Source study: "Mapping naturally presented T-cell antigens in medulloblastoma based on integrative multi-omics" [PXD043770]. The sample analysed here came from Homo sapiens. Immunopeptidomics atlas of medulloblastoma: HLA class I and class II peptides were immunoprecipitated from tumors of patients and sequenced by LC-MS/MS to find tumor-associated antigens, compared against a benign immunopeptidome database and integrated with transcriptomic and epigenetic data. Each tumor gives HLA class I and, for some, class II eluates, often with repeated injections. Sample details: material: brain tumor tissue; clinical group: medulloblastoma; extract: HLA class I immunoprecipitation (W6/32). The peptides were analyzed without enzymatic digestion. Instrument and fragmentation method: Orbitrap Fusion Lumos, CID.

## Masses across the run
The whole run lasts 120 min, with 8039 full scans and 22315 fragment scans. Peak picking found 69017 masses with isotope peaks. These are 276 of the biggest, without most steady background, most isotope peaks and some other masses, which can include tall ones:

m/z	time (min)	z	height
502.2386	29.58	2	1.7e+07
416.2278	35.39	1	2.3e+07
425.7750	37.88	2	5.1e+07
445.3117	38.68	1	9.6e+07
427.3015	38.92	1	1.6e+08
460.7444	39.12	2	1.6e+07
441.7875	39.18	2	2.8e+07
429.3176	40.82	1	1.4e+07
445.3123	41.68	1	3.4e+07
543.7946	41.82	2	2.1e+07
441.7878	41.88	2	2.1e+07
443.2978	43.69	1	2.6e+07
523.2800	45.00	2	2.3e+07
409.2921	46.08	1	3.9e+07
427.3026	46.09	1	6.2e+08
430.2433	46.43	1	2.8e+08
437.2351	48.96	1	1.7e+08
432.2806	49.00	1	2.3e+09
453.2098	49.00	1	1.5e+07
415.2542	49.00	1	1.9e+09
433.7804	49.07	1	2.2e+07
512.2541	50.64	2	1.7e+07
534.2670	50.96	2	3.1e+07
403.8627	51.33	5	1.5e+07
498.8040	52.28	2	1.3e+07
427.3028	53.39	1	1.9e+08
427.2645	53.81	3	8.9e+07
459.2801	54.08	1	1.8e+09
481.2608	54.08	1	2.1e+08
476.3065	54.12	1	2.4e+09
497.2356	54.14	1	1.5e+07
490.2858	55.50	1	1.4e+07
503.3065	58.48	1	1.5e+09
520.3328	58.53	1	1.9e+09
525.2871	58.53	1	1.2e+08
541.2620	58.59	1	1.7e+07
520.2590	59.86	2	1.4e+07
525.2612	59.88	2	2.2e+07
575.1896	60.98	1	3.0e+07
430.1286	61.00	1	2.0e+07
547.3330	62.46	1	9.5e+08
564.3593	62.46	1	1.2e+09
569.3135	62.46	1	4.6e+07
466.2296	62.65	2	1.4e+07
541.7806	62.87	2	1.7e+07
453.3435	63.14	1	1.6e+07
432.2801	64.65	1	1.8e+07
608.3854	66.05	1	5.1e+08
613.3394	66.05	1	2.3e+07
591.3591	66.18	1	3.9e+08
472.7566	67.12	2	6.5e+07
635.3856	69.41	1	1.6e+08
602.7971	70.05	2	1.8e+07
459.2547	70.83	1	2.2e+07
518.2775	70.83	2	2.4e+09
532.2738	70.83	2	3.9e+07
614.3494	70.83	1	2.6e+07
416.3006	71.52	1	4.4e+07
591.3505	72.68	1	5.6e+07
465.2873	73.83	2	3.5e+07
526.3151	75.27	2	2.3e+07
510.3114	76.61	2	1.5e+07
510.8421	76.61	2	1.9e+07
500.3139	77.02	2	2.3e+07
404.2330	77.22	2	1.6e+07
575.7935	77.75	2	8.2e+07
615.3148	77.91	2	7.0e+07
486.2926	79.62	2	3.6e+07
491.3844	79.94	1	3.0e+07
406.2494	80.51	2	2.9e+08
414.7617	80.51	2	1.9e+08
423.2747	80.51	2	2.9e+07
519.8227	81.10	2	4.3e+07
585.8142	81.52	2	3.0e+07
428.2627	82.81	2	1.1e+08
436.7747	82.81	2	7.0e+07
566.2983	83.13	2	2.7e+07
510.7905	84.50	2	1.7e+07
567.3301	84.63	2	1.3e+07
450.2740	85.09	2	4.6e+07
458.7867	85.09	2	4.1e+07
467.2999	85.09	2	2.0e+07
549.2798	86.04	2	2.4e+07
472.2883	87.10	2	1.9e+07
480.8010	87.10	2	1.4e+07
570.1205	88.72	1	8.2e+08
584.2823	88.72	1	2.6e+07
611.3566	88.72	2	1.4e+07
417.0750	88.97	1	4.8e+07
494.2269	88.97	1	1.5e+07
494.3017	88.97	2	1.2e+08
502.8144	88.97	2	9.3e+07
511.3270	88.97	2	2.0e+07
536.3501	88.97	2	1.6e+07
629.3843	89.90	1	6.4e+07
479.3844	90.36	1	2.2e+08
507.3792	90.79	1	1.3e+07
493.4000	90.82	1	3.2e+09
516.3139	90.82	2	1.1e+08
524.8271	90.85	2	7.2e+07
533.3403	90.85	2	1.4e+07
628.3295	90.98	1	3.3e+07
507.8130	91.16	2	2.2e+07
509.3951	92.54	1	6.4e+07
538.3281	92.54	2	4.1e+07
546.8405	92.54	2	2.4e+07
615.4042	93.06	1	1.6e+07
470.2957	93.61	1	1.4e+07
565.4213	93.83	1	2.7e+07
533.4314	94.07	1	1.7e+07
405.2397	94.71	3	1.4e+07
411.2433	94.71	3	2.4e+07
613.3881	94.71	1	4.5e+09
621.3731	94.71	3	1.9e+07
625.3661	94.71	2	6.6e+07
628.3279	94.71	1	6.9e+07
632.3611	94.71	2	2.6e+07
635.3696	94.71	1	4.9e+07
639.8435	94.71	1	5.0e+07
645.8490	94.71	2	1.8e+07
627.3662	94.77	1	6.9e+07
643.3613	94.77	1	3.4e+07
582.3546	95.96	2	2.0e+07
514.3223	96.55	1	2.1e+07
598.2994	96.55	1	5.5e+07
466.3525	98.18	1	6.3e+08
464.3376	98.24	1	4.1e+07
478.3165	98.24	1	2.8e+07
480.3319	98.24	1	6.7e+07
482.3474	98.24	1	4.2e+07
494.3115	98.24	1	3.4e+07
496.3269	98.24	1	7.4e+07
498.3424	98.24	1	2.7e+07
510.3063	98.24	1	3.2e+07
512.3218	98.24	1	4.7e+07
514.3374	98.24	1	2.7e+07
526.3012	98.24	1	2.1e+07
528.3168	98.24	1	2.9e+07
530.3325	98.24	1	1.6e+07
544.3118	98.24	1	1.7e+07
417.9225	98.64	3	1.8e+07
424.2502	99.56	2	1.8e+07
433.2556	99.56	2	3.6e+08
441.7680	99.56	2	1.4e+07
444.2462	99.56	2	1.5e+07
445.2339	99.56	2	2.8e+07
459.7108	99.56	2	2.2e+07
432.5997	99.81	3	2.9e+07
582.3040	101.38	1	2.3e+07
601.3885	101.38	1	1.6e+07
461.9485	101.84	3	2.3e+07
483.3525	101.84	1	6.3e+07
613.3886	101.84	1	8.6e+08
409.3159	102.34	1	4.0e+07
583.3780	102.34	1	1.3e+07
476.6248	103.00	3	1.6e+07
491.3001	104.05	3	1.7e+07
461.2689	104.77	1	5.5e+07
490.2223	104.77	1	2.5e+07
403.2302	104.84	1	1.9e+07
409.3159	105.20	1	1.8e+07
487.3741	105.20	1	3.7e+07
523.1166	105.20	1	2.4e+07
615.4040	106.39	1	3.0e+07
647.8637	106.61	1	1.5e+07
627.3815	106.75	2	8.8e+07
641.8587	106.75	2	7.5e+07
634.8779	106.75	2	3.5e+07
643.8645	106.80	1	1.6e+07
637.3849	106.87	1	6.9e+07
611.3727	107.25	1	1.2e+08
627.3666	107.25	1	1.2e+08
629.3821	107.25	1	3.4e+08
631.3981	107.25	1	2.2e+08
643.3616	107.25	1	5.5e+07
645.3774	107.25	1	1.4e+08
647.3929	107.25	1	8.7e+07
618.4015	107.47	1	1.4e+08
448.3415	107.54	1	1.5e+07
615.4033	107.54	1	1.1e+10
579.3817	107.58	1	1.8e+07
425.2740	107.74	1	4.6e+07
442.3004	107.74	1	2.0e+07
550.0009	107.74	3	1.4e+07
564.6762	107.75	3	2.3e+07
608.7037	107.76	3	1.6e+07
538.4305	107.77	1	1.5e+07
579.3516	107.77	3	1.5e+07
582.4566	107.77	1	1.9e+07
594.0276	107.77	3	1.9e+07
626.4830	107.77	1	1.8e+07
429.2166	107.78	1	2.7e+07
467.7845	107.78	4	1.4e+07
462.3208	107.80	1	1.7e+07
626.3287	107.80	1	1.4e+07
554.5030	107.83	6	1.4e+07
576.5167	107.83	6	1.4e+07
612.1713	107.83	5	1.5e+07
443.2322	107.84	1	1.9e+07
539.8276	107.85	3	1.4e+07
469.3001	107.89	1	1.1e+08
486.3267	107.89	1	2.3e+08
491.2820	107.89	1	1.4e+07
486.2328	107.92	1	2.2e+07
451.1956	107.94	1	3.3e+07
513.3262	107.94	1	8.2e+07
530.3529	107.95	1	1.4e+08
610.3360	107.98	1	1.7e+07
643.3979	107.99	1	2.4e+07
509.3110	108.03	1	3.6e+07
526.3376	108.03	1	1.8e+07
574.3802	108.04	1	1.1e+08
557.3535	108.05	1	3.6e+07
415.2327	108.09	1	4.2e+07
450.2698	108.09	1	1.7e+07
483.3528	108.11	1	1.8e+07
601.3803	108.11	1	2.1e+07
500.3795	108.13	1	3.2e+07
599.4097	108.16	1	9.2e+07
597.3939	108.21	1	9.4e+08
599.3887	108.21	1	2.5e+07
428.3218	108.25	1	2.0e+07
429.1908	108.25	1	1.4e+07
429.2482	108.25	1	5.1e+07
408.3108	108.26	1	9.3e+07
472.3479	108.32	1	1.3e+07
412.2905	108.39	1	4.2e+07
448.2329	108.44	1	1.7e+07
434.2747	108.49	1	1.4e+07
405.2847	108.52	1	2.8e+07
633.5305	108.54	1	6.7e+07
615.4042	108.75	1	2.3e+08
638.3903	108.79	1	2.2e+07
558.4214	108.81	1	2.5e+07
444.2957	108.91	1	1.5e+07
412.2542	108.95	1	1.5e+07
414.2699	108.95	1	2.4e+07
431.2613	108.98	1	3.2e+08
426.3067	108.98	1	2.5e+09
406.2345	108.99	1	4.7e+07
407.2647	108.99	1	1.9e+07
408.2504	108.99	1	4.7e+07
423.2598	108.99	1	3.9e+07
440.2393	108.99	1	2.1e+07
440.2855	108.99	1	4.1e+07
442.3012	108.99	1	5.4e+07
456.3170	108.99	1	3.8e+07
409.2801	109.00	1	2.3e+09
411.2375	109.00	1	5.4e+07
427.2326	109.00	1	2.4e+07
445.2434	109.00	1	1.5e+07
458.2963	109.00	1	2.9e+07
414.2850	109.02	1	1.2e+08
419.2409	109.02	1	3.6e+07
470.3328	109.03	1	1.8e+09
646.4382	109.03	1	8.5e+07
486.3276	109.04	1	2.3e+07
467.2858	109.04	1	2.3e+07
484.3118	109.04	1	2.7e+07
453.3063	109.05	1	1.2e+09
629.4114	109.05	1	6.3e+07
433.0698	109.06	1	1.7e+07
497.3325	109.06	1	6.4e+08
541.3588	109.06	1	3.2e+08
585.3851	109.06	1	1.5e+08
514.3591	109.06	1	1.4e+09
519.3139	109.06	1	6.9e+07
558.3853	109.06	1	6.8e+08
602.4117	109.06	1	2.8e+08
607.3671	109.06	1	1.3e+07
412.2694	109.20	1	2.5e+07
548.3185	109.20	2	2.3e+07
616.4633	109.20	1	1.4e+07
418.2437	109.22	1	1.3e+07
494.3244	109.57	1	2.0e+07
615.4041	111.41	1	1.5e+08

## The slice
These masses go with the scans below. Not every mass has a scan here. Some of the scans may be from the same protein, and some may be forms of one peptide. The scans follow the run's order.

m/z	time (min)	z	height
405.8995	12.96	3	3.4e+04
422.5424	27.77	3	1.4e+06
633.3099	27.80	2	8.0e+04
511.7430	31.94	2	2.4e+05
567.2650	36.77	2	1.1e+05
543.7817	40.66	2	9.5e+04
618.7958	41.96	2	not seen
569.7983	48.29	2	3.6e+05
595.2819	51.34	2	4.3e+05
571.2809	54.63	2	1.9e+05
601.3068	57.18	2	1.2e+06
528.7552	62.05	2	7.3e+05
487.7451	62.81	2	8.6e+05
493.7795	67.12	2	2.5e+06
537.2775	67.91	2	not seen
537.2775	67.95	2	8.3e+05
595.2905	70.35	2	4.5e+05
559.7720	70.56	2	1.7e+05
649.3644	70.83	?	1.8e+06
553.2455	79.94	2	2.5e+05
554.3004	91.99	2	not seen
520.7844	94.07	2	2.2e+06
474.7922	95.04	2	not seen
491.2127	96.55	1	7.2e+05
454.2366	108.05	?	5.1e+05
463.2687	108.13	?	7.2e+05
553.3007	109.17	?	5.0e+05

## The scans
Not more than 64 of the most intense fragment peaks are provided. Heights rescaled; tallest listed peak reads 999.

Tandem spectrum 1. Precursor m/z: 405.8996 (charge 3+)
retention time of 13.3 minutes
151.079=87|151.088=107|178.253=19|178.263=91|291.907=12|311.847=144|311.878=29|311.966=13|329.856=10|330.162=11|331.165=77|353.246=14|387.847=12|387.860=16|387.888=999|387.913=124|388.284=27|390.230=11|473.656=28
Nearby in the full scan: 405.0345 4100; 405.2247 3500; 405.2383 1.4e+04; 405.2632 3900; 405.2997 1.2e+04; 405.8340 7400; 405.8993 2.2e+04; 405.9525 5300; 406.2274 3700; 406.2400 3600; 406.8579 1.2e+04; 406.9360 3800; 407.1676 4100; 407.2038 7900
Top hit: unidentified

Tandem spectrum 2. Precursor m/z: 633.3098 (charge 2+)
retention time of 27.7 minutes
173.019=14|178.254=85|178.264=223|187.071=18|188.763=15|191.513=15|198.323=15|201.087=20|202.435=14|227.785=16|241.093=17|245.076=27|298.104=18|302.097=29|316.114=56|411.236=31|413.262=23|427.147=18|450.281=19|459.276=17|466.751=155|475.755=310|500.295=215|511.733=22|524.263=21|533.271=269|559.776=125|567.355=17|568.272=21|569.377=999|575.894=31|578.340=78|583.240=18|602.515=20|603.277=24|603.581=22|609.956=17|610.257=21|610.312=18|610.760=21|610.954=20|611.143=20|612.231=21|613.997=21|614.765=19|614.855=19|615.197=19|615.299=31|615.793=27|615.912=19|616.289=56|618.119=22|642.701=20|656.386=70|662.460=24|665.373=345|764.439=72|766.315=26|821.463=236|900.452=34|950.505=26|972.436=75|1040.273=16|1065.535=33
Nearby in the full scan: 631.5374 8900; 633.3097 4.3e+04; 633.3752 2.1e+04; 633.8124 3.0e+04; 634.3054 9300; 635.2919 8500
Top hit: AEDEGVSQRKF
Confidence in the match: 99%
Assigned peaks:
m/z 665.373: y(5)
m/z 475.755: y(8)(2+)
m/z 533.271: y(9)(2+)
m/z 821.463: y(7)
m/z 500.295: internal-SQRK
m/z 466.751: y(8)-H2O(2+)
m/z 578.340: y(4)
m/z 972.436: b(9)
m/z 764.439: y(6)
m/z 316.114: b(3)
m/z 1065.535: y(9)
m/z 411.236: y(7)(2+)
m/z 302.097: internal-DEG
m/z 245.076: internal-ED
m/z 950.505: y(8)
m/z 413.262: internal-QRK
m/z 524.263: y(9)-H2O(2+)
m/z 201.087: b(2)
m/z 450.281: y(3)
m/z 298.104: b(3)-H2O
m/z 583.240: b(6)-H2O
m/z 427.147: b(4)-H2O
m/z 187.071: internal-EG

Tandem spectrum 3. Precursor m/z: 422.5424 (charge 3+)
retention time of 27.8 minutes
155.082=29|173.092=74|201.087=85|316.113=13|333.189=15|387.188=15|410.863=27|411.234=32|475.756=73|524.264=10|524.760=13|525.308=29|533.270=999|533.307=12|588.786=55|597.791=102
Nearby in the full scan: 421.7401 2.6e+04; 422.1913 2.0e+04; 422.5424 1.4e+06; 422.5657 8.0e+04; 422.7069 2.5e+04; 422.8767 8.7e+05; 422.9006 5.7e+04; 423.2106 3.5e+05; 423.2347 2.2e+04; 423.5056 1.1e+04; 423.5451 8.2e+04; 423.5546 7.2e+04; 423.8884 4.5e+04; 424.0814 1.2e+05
Same neutral mass as scan 2, in a different charge state and at about the same time. Recurring here: scan 2's b(2), b(3), y(7)(2+), y(8)(2+) and y(9)(2+).
Top hit: AEDEGVSQRKF
Confidence in the match: 99%
Assigned peaks:
m/z 533.270: y(9)(2+)
m/z 597.791: y(10)(2+)
m/z 201.087: b(2)
m/z 173.092: a(2)
m/z 475.756: y(8)(2+)
m/z 588.786: y(10)-H2O(2+)
m/z 411.234: y(7)(2+)
m/z 333.189: y(5)(2+)
m/z 316.113: b(3)
m/z 524.760: y(9)-NH3(2+)
m/z 524.264: y(9)-H2O(2+)

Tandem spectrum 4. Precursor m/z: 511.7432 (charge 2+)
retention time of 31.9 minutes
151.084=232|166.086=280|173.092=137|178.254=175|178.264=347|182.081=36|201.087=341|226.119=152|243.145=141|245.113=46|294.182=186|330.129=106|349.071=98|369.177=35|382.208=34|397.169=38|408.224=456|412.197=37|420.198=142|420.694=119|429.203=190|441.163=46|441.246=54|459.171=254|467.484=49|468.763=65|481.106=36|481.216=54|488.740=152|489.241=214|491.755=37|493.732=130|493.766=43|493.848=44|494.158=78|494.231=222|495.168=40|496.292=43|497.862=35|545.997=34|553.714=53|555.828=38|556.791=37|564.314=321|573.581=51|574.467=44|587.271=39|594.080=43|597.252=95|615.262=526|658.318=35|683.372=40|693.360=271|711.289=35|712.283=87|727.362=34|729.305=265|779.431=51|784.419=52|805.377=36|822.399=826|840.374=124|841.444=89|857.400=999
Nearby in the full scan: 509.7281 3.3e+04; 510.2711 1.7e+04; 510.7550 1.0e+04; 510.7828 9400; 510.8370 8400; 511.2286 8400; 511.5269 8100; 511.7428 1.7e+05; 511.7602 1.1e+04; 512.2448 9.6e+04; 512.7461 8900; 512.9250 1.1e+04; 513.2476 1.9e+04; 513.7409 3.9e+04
Top hit: AEEEGVNKF
Confidence in the match: 99%
Assigned peaks:
m/z 857.400: b(8)
m/z 822.399: y(7)
m/z 615.262: b(6)
m/z 408.224: y(3)
m/z 201.087: b(2)
m/z 564.314: y(5)
m/z 166.086: y(1)
m/z 693.360: y(6)
m/z 729.305: b(7)
m/z 459.171: b(4)
m/z 429.203: b(8)(2+)
m/z 294.182: y(2)
m/z 420.198: b(8)-H2O(2+)
m/z 243.145: internal-NK
m/z 173.092: a(2)
m/z 840.374: b(8)-NH3
m/z 420.694: b(8)-NH3(2+)
m/z 330.129: b(3)
m/z 597.252: b(6)-H2O
m/z 712.283: b(7)-NH3
m/z 441.163: b(4)-H2O
m/z 587.271: a(6)
m/z 805.377: y(7)-NH3
m/z 711.289: b(7)-H2O

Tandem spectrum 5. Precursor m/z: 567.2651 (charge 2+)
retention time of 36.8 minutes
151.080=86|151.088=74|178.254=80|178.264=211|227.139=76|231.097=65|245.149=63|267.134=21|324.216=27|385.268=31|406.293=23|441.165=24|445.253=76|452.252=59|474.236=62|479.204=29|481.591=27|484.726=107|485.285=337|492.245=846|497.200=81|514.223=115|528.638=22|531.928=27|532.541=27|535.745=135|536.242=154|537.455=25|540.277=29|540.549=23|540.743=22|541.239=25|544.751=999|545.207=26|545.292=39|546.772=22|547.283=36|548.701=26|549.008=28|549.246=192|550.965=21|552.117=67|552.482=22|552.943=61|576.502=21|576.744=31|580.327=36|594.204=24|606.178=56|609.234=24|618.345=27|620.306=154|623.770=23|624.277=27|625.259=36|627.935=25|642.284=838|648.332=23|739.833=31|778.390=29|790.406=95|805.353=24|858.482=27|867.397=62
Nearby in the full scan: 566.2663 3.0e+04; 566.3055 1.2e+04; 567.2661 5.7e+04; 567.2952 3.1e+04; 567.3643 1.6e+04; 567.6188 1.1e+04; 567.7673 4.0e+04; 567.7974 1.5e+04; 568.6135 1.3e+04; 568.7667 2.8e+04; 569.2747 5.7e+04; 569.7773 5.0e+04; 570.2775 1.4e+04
Top hit: QEQGAQPQTF
Confidence in the match: 90%
Assigned peaks:
m/z 492.245: y(4)
m/z 642.284: b(6)
m/z 620.306: y(5)
m/z 514.223: b(5)
m/z 497.200: b(5)-NH3
m/z 867.397: b(8)
m/z 474.236: y(4)-H2O
m/z 625.259: b(6)-NH3
m/z 624.277: b(6)-H2O
m/z 267.134: y(2)

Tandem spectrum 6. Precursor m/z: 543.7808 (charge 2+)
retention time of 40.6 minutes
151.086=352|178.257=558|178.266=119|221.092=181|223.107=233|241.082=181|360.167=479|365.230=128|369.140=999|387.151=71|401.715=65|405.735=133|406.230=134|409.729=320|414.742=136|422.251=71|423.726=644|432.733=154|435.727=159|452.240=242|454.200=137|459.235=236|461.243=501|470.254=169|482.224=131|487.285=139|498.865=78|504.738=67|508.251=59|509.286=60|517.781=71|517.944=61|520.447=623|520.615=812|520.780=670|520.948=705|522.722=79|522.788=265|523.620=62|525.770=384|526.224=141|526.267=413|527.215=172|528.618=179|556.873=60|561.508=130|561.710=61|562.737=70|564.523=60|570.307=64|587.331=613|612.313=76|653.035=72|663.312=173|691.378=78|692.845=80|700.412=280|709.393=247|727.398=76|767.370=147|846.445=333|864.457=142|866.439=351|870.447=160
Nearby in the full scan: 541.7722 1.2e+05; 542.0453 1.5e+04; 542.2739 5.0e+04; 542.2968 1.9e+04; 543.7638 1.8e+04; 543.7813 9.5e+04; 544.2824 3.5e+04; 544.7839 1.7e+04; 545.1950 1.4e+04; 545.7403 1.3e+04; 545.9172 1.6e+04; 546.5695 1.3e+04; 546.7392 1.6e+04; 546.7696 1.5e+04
Top hit: EEQLKVHGF
Confidence in the match: 99%
Assigned peaks:
m/z 369.140: b(3)-H2O
m/z 423.726: b(7)-H2O(2+)
m/z 587.331: y(5)
m/z 461.243: b(8)(2+)
m/z 360.167: y(3)
m/z 846.445: b(7)-H2O
m/z 700.412: y(6)
m/z 709.393: b(6)-H2O
m/z 452.240: b(8)-H2O(2+)
m/z 459.235: y(4)
m/z 223.107: y(2)
m/z 241.082: b(2)-H2O
m/z 470.254: y(8)-H2O(2+)
m/z 432.733: b(7)(2+)
m/z 864.457: b(7)
m/z 414.742: y(7)(2+)
m/z 406.230: y(7)-NH3(2+)
m/z 482.224: b(4)-H2O
m/z 365.230: internal-KVH
m/z 727.398: b(6)
m/z 422.251: internal-KVHG
m/z 387.151: b(3)
m/z 570.307: y(5)-NH3

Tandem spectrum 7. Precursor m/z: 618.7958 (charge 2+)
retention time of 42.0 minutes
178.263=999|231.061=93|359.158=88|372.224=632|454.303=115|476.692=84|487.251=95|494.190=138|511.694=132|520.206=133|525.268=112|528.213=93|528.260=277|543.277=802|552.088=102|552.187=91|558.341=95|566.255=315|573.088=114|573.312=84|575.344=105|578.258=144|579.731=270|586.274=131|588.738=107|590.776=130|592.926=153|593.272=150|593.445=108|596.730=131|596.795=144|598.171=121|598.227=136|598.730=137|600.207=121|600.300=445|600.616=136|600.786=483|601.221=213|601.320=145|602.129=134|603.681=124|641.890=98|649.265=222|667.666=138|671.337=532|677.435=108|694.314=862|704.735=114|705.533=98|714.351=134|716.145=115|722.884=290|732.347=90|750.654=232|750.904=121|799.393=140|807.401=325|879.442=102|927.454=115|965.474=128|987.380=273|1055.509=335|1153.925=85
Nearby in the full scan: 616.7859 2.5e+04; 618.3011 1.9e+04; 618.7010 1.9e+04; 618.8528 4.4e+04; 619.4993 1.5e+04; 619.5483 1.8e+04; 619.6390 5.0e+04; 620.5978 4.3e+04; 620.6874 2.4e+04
Top hit: AEASALQQQQY
Confidence in the match: 99%
Assigned peaks:
m/z 694.314: y(5)
m/z 543.277: b(6)
m/z 671.337: b(7)
m/z 1055.509: b(10)
m/z 807.401: y(6)
m/z 566.255: y(4)
m/z 799.393: b(8)
m/z 965.474: y(8)
m/z 927.454: b(9)
m/z 525.268: b(6)-H2O
m/z 359.158: b(4)

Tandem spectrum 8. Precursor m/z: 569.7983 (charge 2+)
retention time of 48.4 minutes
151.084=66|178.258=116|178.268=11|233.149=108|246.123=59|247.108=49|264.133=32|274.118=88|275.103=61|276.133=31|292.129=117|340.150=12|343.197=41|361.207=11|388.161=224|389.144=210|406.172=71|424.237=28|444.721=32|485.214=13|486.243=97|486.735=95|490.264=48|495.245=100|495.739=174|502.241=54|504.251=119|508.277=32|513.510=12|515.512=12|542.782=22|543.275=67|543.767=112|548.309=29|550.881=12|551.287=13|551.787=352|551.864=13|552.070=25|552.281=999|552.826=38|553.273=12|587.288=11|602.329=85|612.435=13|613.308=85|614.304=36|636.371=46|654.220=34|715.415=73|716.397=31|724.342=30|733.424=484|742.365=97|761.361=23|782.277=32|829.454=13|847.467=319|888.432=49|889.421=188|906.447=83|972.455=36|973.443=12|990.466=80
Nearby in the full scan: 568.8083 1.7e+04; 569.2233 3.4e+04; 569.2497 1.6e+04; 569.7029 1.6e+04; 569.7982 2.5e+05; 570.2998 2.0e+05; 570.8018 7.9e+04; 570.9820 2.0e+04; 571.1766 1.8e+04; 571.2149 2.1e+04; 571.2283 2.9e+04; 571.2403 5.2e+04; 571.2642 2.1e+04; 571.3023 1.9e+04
Top hit: QYNPKFQTL
Confidence in the match: 99%
Assigned peaks:
m/z 733.424: y(6)
m/z 847.467: y(7)
m/z 388.161: b(3)-H2O
m/z 389.144: b(3)-NH3
m/z 889.421: b(7)-NH3
m/z 495.739: b(8)-NH3(2+)
m/z 504.251: b(8)(2+)
m/z 292.129: b(2)
m/z 233.149: y(2)
m/z 495.245: b(8)-H2O(2+)
m/z 274.118: b(2)-H2O
m/z 613.308: b(5)-H2O
m/z 602.329: internal-PKFQT
m/z 906.447: b(7)
m/z 990.466: b(8)-NH3
m/z 715.415: y(6)-H2O
m/z 406.172: b(3)
m/z 275.103: b(2)-NH3
m/z 888.432: b(7)-H2O
m/z 490.264: y(4)-H2O
m/z 636.371: y(5)
m/z 343.197: y(3)-H2O
m/z 264.133: a(2)
m/z 444.721: b(7)-H2O(2+)
m/z 508.277: y(4)
m/z 276.133: internal-FQ
m/z 716.397: y(6)-NH3
m/z 424.237: y(7)(2+)
m/z 761.361: b(6)-NH3
m/z 485.214: b(4)-H2O
m/z 829.454: y(7)-H2O
m/z 361.207: y(3)

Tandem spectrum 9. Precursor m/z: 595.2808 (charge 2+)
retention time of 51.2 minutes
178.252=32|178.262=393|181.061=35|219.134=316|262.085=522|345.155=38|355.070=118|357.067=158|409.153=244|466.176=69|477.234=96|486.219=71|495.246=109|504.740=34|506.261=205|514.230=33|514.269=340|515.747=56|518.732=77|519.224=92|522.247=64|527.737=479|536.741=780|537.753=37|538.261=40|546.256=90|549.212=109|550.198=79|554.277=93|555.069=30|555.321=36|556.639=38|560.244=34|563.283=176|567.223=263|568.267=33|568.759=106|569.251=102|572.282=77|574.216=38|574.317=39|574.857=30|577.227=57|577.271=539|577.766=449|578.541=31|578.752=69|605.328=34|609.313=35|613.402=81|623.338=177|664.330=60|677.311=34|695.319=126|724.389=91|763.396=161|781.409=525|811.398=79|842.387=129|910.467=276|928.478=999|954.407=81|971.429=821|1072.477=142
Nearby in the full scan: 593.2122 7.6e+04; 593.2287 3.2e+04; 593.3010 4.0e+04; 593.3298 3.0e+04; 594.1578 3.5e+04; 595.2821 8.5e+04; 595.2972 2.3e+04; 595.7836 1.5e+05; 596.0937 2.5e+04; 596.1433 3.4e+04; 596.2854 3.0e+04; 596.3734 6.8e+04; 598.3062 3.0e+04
Top hit: NM[+15.9949]FGTKFETV
Confidence in the match: 99%
Assigned peaks:
m/z 928.478: y(8)
m/z 971.429: b(8)
m/z 536.741: b(9)(2+)
m/z 781.409: y(7)
m/z 262.085: b(2)
m/z 527.737: b(9)-H2O(2+)
m/z 219.134: y(2)
m/z 910.467: y(8)-H2O
m/z 567.223: b(5)
m/z 409.153: b(3)
m/z 506.261: y(9)-CH4SO(2+)
m/z 623.338: y(5)
m/z 563.283: p-CH4SO(2+)
m/z 763.396: y(7)-H2O
m/z 1072.477: b(9)
m/z 842.387: b(7)
m/z 695.319: b(6)
m/z 495.246: y(4)
m/z 549.212: b(5)-H2O
m/z 477.234: y(4)-H2O
m/z 724.389: y(6)
m/z 954.407: b(8)-NH3
m/z 550.198: b(5)-NH3
m/z 486.219: b(8)(2+)
m/z 466.176: b(4)
m/z 538.261: y(9)(2+)
m/z 345.155: b(3)-CH4SO
m/z 677.311: b(6)-H2O
m/z 605.328: y(5)-H2O

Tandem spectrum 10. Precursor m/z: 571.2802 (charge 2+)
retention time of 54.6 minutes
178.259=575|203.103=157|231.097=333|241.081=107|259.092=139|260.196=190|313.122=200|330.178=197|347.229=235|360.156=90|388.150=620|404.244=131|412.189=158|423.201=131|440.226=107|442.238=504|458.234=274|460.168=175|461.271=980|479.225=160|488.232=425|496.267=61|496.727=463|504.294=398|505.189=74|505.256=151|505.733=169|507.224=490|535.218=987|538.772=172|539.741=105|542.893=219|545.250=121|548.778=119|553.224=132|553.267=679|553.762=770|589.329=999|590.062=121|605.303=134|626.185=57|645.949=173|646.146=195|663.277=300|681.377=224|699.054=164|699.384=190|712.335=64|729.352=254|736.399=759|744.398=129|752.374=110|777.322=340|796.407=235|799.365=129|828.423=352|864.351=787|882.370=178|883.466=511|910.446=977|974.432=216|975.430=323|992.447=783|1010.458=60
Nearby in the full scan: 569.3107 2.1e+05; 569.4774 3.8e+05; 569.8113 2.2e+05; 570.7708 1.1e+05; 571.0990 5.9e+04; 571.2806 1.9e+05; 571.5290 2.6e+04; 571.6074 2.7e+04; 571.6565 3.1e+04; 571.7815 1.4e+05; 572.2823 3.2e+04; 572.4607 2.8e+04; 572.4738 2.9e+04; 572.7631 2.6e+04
Top hit: EEFFQNSKL
Confidence in the match: 99%
Assigned peaks:
m/z 589.329: y(5)
m/z 535.218: b(4)-H2O
m/z 461.271: y(4)
m/z 864.351: b(7)-H2O
m/z 992.447: b(8)-H2O
m/z 736.399: y(6)
m/z 388.150: b(3)-H2O
m/z 883.466: y(7)
m/z 442.238: y(7)(2+)
m/z 496.727: b(8)-H2O(2+)
m/z 777.322: b(6)-H2O
m/z 231.097: a(2)
m/z 663.277: b(5)-H2O
m/z 458.234: internal-QNSK
m/z 347.229: y(3)
m/z 330.178: internal-NSK
m/z 260.196: y(2)
m/z 882.370: b(7)
m/z 505.733: b(8)(2+)
m/z 259.092: b(2)
m/z 553.224: b(4)
m/z 423.201: internal-FFQ
m/z 241.081: b(2)-H2O
m/z 1010.458: b(8)
Likely co-fragmented peptide: TENDIRVM[+15.9949]F/2 at m/z 570.77, with y(2) 313.122, y(3) 412.189, b(4) 460.168, y(5) 681.377, b(6) 729.352, b(7) 828.423, y(7) 910.446

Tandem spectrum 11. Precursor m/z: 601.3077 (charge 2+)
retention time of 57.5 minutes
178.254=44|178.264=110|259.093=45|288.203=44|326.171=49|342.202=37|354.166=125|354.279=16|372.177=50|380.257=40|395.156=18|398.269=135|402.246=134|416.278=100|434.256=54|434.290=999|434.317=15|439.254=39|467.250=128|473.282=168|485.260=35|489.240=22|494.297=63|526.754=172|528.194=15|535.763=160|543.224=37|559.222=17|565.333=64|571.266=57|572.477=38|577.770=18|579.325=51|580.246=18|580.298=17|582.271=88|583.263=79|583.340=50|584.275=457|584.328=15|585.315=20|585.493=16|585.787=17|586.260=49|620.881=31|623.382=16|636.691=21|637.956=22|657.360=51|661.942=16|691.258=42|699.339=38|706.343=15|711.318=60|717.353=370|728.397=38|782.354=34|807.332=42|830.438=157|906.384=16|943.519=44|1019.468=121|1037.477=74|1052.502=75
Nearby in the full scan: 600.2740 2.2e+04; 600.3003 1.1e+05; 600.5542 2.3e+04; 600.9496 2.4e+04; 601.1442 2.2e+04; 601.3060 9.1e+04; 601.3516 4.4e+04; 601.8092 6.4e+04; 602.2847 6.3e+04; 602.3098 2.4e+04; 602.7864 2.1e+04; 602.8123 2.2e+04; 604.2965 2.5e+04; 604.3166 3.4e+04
Top hit: EEILDEANRL
Confidence in the match: 99%
Assigned peaks:
m/z 717.353: y(6)
m/z 526.754: b(9)-H2O(2+)
m/z 473.282: y(4)
m/z 535.763: b(9)(2+)
m/z 830.438: y(7)
m/z 402.246: y(3)
m/z 467.250: b(4)-H2O
m/z 354.166: b(3)-H2O
m/z 582.271: b(5)-H2O
m/z 1052.502: b(9)-H2O
m/z 711.318: b(6)-H2O
m/z 372.177: b(3)
m/z 259.093: b(2)
m/z 943.519: y(8)
m/z 288.203: y(2)
m/z 699.339: y(6)-H2O
m/z 342.202: internal-ILD
m/z 485.260: b(4)
m/z 782.354: b(7)-H2O

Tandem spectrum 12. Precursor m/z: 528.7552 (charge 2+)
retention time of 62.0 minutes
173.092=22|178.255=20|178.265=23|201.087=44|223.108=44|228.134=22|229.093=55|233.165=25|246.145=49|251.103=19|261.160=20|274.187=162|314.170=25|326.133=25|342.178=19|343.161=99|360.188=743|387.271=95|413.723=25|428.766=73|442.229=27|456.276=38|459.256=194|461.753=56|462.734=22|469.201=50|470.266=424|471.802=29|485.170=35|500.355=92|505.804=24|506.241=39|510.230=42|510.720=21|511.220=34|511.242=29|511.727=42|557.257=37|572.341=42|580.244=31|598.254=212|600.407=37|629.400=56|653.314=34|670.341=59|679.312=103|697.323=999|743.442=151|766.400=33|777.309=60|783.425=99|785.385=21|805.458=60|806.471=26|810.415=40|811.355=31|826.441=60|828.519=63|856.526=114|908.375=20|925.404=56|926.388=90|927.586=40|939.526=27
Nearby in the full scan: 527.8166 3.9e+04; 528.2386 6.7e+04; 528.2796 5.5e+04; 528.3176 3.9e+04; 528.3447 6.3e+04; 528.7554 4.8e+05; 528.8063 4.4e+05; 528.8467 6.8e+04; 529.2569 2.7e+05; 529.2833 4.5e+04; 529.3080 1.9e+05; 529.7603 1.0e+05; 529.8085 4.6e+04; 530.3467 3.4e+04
Top hit: SYSM[+15.9949]IVNNL
Confidence in the match: 99%
Assigned peaks:
m/z 697.323: b(6)
m/z 360.188: y(3)
m/z 598.254: b(5)
m/z 459.256: y(4)
m/z 679.312: b(6)-H2O
m/z 343.161: y(3)-NH3
m/z 925.404: b(8)
m/z 229.093: internal-NN
m/z 246.145: y(2)
m/z 223.108: a(2)
m/z 572.341: y(5)
m/z 485.170: b(4)
m/z 511.220: internal-YSM[+15.9949]I
m/z 580.244: b(5)-H2O
m/z 442.229: y(4)-NH3
m/z 228.134: y(2)-H2O
m/z 908.375: b(8)-NH3
m/z 251.103: b(2)
m/z 342.178: y(3)-H2O
Likely co-fragmented peptide: AEINEIIRV/2 at m/z 528.81, with b(2) 201.087, y(2) 274.187, b(3) 314.170, y(3) 387.271, y(4) 500.355, b(5) 557.257, y(5) 629.400, b(6) 670.341, y(6) 743.442, b(7) 783.425, y(7) 856.526, b(8) 939.526

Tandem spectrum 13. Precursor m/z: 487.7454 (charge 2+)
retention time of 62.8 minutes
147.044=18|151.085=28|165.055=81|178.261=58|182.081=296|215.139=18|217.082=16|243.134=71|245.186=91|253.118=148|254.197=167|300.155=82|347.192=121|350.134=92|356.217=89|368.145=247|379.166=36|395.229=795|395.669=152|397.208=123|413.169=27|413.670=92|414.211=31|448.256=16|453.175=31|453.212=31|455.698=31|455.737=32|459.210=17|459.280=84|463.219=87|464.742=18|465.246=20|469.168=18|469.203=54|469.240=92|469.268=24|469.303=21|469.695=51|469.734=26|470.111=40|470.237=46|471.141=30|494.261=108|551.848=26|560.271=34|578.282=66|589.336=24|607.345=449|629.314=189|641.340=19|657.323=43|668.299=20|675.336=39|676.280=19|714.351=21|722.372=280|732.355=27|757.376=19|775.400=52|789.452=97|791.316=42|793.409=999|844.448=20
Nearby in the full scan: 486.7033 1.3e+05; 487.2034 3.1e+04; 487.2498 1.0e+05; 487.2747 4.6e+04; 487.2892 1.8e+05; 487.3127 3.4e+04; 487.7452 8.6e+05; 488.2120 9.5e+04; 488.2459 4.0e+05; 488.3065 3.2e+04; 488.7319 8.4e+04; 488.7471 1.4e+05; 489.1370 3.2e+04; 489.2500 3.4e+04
Top hit: LEGPPLDAY
Confidence in the match: 99%
Assigned peaks:
m/z 793.409: b(8)
m/z 607.345: b(6)
m/z 182.081: y(1)
m/z 722.372: b(7)
m/z 368.145: y(3)
m/z 253.118: y(2)
m/z 397.208: b(4)
m/z 494.261: b(5)
m/z 350.134: y(3)-H2O
m/z 463.219: y(4)-H2O
m/z 300.155: b(3)
m/z 243.134: b(2)
m/z 578.282: y(5)
m/z 775.400: b(8)-H2O
m/z 657.323: y(6)-H2O
m/z 675.336: y(6)
m/z 560.271: y(5)-H2O
m/z 732.355: y(7)
m/z 589.336: b(6)-H2O
m/z 714.351: y(7)-H2O
m/z 215.139: a(2)

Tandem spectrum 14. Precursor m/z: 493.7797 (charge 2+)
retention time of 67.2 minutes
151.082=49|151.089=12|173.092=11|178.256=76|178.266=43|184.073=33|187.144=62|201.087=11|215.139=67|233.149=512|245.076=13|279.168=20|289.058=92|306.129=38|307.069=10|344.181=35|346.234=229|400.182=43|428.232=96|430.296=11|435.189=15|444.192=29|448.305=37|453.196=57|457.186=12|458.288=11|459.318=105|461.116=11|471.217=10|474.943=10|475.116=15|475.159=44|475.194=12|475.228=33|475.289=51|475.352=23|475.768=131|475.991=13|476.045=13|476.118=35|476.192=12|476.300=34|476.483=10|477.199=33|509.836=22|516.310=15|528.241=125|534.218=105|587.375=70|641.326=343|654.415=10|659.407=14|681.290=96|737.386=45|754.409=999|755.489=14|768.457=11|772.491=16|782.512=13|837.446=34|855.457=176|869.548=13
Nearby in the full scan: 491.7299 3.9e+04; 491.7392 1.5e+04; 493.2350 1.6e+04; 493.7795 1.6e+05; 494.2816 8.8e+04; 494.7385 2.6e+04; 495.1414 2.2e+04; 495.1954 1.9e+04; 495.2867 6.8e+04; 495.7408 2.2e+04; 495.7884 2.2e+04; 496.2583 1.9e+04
Top hit: AEAQQLITI
Confidence in the match: 99%
Assigned peaks:
m/z 754.409: b(7)
m/z 233.149: y(2)
m/z 641.326: b(6)
m/z 346.234: y(3)
m/z 855.457: b(8)
m/z 528.241: b(5)
m/z 459.318: y(4)
m/z 587.375: y(5)
m/z 215.139: y(2)-H2O
m/z 737.386: b(7)-NH3
m/z 400.182: b(4)
m/z 837.446: b(8)-H2O
m/z 201.087: b(2)
m/z 173.092: a(2)
m/z 768.457: y(7)-H2O
Likely co-fragmented peptide: TLLNVIKSV/2 at m/z 493.82, with b(6) 654.415, y(6) 659.407, y(7) 772.491, b(7) 782.512, b(8) 869.548

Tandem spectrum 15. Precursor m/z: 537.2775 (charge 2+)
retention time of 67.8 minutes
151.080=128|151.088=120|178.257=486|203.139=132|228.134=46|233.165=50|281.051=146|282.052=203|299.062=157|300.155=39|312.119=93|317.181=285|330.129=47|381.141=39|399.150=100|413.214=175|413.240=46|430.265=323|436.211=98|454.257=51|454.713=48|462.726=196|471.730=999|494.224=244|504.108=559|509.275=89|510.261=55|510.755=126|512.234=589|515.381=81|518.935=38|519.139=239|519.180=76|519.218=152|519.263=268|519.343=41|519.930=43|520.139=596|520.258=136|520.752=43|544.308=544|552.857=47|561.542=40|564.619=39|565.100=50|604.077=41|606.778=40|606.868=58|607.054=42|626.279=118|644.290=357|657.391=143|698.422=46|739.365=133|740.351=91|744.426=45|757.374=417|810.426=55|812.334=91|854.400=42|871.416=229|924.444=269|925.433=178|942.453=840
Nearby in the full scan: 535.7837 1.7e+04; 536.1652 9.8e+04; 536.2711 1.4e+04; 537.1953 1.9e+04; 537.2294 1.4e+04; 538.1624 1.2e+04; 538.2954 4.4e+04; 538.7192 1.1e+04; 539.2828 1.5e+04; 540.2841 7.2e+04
Top hit: EEASINLNAI
Confidence in the match: 99%
Assigned peaks:
m/z 942.453: b(9)
m/z 512.234: b(5)-H2O
m/z 544.308: y(5)
m/z 757.374: b(7)
m/z 644.290: b(6)
m/z 430.265: y(4)
m/z 317.181: y(3)
m/z 924.444: b(9)-H2O
m/z 871.416: b(8)
m/z 925.433: b(9)-NH3
m/z 413.214: internal-NLNA
m/z 657.391: y(6)
m/z 739.365: b(7)-H2O
m/z 203.139: y(2)
m/z 626.279: b(6)-H2O
m/z 399.150: b(4)-H2O
m/z 312.119: b(3)-H2O
m/z 740.351: b(7)-NH3
m/z 330.129: b(3)
m/z 228.134: internal-IN
m/z 413.240: y(4)-NH3
m/z 744.426: y(7)
m/z 300.155: y(3)-NH3

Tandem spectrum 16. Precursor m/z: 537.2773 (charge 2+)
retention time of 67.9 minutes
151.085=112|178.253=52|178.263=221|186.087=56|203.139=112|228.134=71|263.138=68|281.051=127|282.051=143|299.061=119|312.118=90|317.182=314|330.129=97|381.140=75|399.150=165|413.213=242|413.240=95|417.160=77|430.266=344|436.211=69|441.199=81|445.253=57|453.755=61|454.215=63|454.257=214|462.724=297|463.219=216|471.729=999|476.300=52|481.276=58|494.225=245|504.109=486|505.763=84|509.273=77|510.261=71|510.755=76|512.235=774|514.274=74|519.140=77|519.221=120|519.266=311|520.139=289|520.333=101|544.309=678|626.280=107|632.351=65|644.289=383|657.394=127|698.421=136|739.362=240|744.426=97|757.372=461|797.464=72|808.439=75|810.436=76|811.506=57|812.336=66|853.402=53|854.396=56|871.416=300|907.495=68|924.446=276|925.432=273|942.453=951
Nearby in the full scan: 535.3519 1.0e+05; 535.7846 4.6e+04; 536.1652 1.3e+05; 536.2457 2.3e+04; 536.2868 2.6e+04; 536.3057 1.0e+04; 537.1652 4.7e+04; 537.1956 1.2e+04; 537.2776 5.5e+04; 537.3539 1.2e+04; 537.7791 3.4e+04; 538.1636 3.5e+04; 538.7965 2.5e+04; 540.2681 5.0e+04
Same precursor as scan 15 and at about the same time. Recurring here: scan 15's b(8), b(9), y(2), y(3), y(4), y(5), y(6) and y(7).
Top hit: EEASINLNAI
Confidence in the match: 98%
Assigned peaks:
m/z 942.453: b(9)
m/z 512.235: b(5)-H2O
m/z 544.309: y(5)
m/z 757.372: b(7)
m/z 644.289: b(6)
m/z 430.266: y(4)
m/z 317.182: y(3)
m/z 871.416: b(8)
m/z 924.446: b(9)-H2O
m/z 925.432: b(9)-NH3
m/z 413.213: internal-NLNA
m/z 739.362: b(7)-H2O
m/z 399.150: b(4)-H2O
m/z 657.394: y(6)
m/z 203.139: y(2)
m/z 626.280: b(6)-H2O
m/z 330.129: b(3)
m/z 744.426: y(7)
m/z 413.240: y(4)-NH3
m/z 312.118: b(3)-H2O
m/z 417.160: b(4)
m/z 228.134: internal-IN
m/z 186.087: internal-NA
m/z 854.396: b(8)-NH3
m/z 853.402: b(8)-H2O

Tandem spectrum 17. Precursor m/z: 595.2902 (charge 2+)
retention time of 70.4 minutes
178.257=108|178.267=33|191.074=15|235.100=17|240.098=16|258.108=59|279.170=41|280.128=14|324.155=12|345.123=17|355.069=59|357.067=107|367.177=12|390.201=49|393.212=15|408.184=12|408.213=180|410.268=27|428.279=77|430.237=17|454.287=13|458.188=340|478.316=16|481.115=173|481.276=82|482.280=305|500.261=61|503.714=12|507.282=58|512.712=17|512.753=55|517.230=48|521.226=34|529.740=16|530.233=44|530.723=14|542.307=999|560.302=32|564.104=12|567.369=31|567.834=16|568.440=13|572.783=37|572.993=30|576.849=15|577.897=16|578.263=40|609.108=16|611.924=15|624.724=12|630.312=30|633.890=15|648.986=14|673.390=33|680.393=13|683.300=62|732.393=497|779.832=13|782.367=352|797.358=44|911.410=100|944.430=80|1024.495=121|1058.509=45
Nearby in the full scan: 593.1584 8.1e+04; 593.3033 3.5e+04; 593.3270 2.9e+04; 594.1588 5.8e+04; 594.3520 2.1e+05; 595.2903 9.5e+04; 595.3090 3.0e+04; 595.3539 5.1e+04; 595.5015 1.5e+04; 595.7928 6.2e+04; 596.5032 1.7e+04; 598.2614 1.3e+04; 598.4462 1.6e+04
Top hit: AEEQPQVELF
Confidence in the match: 99%
Assigned peaks:
m/z 732.393: y(6)
m/z 782.367: b(7)
m/z 458.188: b(4)
m/z 408.213: y(3)
m/z 1024.495: b(9)
m/z 911.410: b(8)
m/z 683.300: b(6)
m/z 507.282: y(4)
m/z 390.201: y(3)-H2O
m/z 279.170: y(2)

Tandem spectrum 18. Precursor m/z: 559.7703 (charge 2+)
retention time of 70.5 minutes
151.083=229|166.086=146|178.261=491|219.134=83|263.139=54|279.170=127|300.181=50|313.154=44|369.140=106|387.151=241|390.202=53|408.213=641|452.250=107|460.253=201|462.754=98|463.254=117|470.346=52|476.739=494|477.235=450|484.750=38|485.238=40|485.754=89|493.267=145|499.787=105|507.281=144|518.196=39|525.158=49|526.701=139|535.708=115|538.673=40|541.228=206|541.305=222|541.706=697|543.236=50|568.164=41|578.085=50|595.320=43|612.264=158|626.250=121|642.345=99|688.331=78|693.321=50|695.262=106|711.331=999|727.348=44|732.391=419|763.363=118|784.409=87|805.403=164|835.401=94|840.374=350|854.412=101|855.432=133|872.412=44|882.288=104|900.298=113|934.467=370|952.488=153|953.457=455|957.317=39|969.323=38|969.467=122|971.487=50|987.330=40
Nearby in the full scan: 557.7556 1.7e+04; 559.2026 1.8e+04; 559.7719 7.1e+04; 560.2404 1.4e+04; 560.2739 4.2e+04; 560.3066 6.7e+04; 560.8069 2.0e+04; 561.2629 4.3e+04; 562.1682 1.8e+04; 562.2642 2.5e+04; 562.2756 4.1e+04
Against scan 17, this peptide measures about 71.04 Da lighter. The peaks in common include that scan's y(2), y(3), y(4) and y(6). Moved by the same mass: scan 17's b(4) to 387.151 (b(3) here), b(6) to 612.264 (b(5) here), b(7) to 711.331 (b(6) here), b(8) to 840.374 (b(7) here), b(9) to 953.457 (b(8) here).
Top hit: EEQPQVELF
Confidence in the match: 99%
Assigned peaks:
m/z 711.331: b(6)
m/z 408.213: y(3)
m/z 953.457: b(8)
m/z 732.391: y(6)
m/z 840.374: b(7)
m/z 387.151: b(3)
m/z 612.264: b(5)
m/z 166.086: y(1)
m/z 507.281: y(4)
m/z 279.170: y(2)
m/z 369.140: b(3)-H2O
m/z 390.202: y(3)-H2O
m/z 971.487: y(8)-H2O
m/z 693.321: b(6)-H2O

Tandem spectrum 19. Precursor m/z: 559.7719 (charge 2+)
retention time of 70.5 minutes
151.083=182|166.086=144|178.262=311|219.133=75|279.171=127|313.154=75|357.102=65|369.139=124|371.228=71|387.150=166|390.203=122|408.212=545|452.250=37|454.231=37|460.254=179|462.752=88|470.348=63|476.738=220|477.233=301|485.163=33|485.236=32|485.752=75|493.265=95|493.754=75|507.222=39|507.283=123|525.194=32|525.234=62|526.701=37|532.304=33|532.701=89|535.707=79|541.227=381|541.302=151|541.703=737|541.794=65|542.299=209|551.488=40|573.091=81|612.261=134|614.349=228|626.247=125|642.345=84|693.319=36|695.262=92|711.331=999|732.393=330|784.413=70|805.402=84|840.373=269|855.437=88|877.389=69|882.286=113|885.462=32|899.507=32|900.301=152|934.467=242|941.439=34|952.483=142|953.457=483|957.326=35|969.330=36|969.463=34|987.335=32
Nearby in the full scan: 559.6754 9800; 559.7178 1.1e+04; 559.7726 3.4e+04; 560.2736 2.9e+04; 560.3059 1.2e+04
Same precursor as scan 18 and at about the same time. Recurring here: that scan's b(6), b(7), b(8), y(1), y(2), y(3), y(4) and y(6).
Top hit: EEQPQVELF
Confidence in the match: 99%
Assigned peaks:
m/z 711.331: b(6)
m/z 408.212: y(3)
m/z 953.457: b(8)
m/z 732.393: y(6)
m/z 840.373: b(7)
m/z 387.150: b(3)
m/z 166.086: y(1)
m/z 612.261: b(5)
m/z 279.171: y(2)
m/z 369.139: b(3)-H2O
m/z 507.283: y(4)
m/z 390.203: y(3)-H2O
m/z 454.231: internal-PQVE
m/z 693.319: b(6)-H2O

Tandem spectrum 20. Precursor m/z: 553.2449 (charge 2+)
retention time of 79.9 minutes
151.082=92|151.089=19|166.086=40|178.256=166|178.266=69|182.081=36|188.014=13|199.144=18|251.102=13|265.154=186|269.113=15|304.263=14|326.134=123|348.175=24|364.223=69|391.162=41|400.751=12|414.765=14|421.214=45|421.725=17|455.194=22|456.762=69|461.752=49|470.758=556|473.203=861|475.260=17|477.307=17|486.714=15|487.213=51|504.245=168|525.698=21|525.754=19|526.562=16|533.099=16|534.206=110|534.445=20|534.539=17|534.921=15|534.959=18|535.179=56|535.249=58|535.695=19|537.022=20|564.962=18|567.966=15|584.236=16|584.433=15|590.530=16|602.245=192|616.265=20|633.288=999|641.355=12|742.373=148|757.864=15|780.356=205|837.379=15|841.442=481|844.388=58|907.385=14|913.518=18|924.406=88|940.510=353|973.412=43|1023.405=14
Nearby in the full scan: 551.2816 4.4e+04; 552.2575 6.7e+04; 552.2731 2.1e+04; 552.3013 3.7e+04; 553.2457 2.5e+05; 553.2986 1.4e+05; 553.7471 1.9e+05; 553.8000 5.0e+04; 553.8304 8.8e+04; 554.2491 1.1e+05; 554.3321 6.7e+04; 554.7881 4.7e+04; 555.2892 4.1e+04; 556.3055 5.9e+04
Top hit: NEFLEFGSY
Confidence in the match: 99%
Assigned peaks:
m/z 633.288: b(5)
m/z 473.203: y(4)
m/z 780.356: b(6)
m/z 602.245: y(5)
m/z 504.245: b(4)
m/z 326.134: y(3)
m/z 924.406: b(8)
m/z 844.388: y(7)-H2O
m/z 487.213: b(4)-NH3
m/z 391.162: b(3)
m/z 182.081: y(1)
m/z 455.194: y(4)-H2O
m/z 616.265: b(5)-NH3
m/z 584.236: y(5)-H2O
m/z 837.379: b(7)
m/z 269.113: y(2)
m/z 907.385: b(8)-NH3
m/z 251.102: y(2)-H2O

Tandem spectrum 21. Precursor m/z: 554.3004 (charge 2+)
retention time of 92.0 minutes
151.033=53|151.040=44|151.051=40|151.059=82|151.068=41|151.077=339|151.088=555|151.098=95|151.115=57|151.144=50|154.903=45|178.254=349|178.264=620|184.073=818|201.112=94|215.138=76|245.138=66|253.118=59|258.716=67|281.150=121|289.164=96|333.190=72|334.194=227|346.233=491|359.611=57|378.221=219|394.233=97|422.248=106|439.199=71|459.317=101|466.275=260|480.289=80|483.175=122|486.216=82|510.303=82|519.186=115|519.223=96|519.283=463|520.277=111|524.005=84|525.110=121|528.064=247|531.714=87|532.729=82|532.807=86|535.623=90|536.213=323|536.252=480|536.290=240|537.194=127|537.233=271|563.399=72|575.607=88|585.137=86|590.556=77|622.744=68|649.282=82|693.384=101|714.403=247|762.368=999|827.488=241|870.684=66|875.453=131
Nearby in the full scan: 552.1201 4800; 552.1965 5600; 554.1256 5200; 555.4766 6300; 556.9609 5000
Top hit: DEQIYIITL
Confidence in the match: 80%
Also possible: EYENLLLTL (confidence 20%)
Another sequence also explains some of the peaks.
Assigned peaks, taking the likeliest candidate:
m/z 762.368: b(6)
m/z 346.233: y(3)
m/z 875.453: b(7)
m/z 459.317: y(4)
m/z 649.282: b(5)
m/z 486.216: b(4)
m/z 215.138: y(2)-H2O

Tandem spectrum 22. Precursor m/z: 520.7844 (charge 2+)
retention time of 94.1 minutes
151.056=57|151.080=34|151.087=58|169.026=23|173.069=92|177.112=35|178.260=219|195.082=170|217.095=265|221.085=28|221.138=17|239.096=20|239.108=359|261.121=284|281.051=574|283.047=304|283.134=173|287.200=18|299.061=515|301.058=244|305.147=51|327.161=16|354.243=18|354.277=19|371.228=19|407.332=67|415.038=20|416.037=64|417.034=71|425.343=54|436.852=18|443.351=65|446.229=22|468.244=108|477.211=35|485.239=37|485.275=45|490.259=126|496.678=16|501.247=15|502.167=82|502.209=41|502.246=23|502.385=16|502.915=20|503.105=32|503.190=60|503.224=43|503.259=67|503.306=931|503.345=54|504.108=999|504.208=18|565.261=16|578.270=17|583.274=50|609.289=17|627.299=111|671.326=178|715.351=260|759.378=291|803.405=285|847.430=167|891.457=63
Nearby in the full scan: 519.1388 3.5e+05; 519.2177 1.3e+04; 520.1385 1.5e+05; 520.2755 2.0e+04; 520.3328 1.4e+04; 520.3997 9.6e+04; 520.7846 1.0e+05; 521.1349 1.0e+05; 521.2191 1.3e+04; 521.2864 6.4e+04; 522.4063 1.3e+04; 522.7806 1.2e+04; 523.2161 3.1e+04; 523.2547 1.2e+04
Top hit: unassigned

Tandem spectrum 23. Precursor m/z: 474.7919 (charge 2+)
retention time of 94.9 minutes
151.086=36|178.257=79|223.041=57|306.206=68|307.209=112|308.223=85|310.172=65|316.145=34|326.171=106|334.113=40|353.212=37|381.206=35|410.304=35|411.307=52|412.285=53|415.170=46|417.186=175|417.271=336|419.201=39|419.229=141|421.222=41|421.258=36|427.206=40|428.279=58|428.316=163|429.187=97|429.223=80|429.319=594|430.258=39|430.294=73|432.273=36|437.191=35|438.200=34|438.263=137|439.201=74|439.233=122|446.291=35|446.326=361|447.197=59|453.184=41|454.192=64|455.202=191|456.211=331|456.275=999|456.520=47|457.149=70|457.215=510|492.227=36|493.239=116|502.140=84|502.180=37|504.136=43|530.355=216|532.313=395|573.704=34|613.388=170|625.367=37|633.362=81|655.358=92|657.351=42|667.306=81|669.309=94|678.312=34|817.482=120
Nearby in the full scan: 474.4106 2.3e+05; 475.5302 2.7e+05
Top hit: LYAALTALL
Confidence in the match: 55%
Also possible: AYAIITALL (confidence 10%)
Another sequence also explains some of the peaks.
Assigned peaks, taking the likeliest candidate:
m/z 532.313: b(5)
m/z 417.271: y(4)
m/z 530.355: y(5)
m/z 419.229: b(4)
m/z 817.482: b(8)
m/z 633.362: b(6)

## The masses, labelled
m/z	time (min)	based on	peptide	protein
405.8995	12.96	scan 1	not assigned	-
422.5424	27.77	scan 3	AEDEGVSQRKF	CLIC1
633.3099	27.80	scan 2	AEDEGVSQRKF	CLIC1
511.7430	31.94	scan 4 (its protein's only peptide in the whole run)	AEEEGVNKF	PPP1R15A (rests on one peptide)
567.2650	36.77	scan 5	QEQGAQPQTF	GON4L
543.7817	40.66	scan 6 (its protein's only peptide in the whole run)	EEQLKVHGF	EIF1B (rests on one peptide)
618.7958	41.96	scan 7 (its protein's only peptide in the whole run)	AEASALQQQQY	LENG8 (rests on one peptide)
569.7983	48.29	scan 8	QYNPKFQTL	GON4L (or a close relative)
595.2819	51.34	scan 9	NM[+15.9949]FGTKFETV	MPP1
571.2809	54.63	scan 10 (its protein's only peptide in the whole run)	EEFFQNSKL	OPA1 (rests on one peptide)
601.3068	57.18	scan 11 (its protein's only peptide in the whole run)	EEILDEANRL	PSRC1 (rests on one peptide)
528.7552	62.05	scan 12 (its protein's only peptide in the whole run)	SYSM[+15.9949]IVNNL	CACYBP (rests on one peptide)
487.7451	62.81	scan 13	LEGPPLDAY	PCBP1
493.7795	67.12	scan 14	AEAQQLITI	COPA
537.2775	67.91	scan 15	EEASINLNAI	ALDOA
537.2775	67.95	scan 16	EEASINLNAI	ALDOA
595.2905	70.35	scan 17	AEEQPQVELF	CLIC1
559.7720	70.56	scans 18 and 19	EEQPQVELF	CLIC1
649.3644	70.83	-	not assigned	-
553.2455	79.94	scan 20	NEFLEFGSY	MPP1
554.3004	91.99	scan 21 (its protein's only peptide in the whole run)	DEQIYIITL (uncertain)	LMBR1, if the peptide is right (rests on one peptide)
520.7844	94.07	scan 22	not assigned	-
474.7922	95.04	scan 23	LYAALTALL (uncertain)	-
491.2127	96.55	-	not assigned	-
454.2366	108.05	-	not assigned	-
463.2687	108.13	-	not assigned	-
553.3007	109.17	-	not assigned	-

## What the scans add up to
- Scans 2, 3, 17, 18 and 19: 3 peptides of Chloride intracellular channel protein 1 (CLIC1, O00299). These scans cover residues 2-11 and 157-167 of its 241 residues.
- Scans 5 and 8: 2 peptides of GON-4-like protein (GON4L, Q3T8J9). These scans cover residues 742-750 and 2169-2178 of its 2241 residues. 1 of the peptides could also come from a close relative.
- Scans 9 and 20: 2 peptides of 55 kDa erythrocyte membrane protein (MPP1, Q00013). These scans cover residues 346-354 and 357-366 of its 466 residues.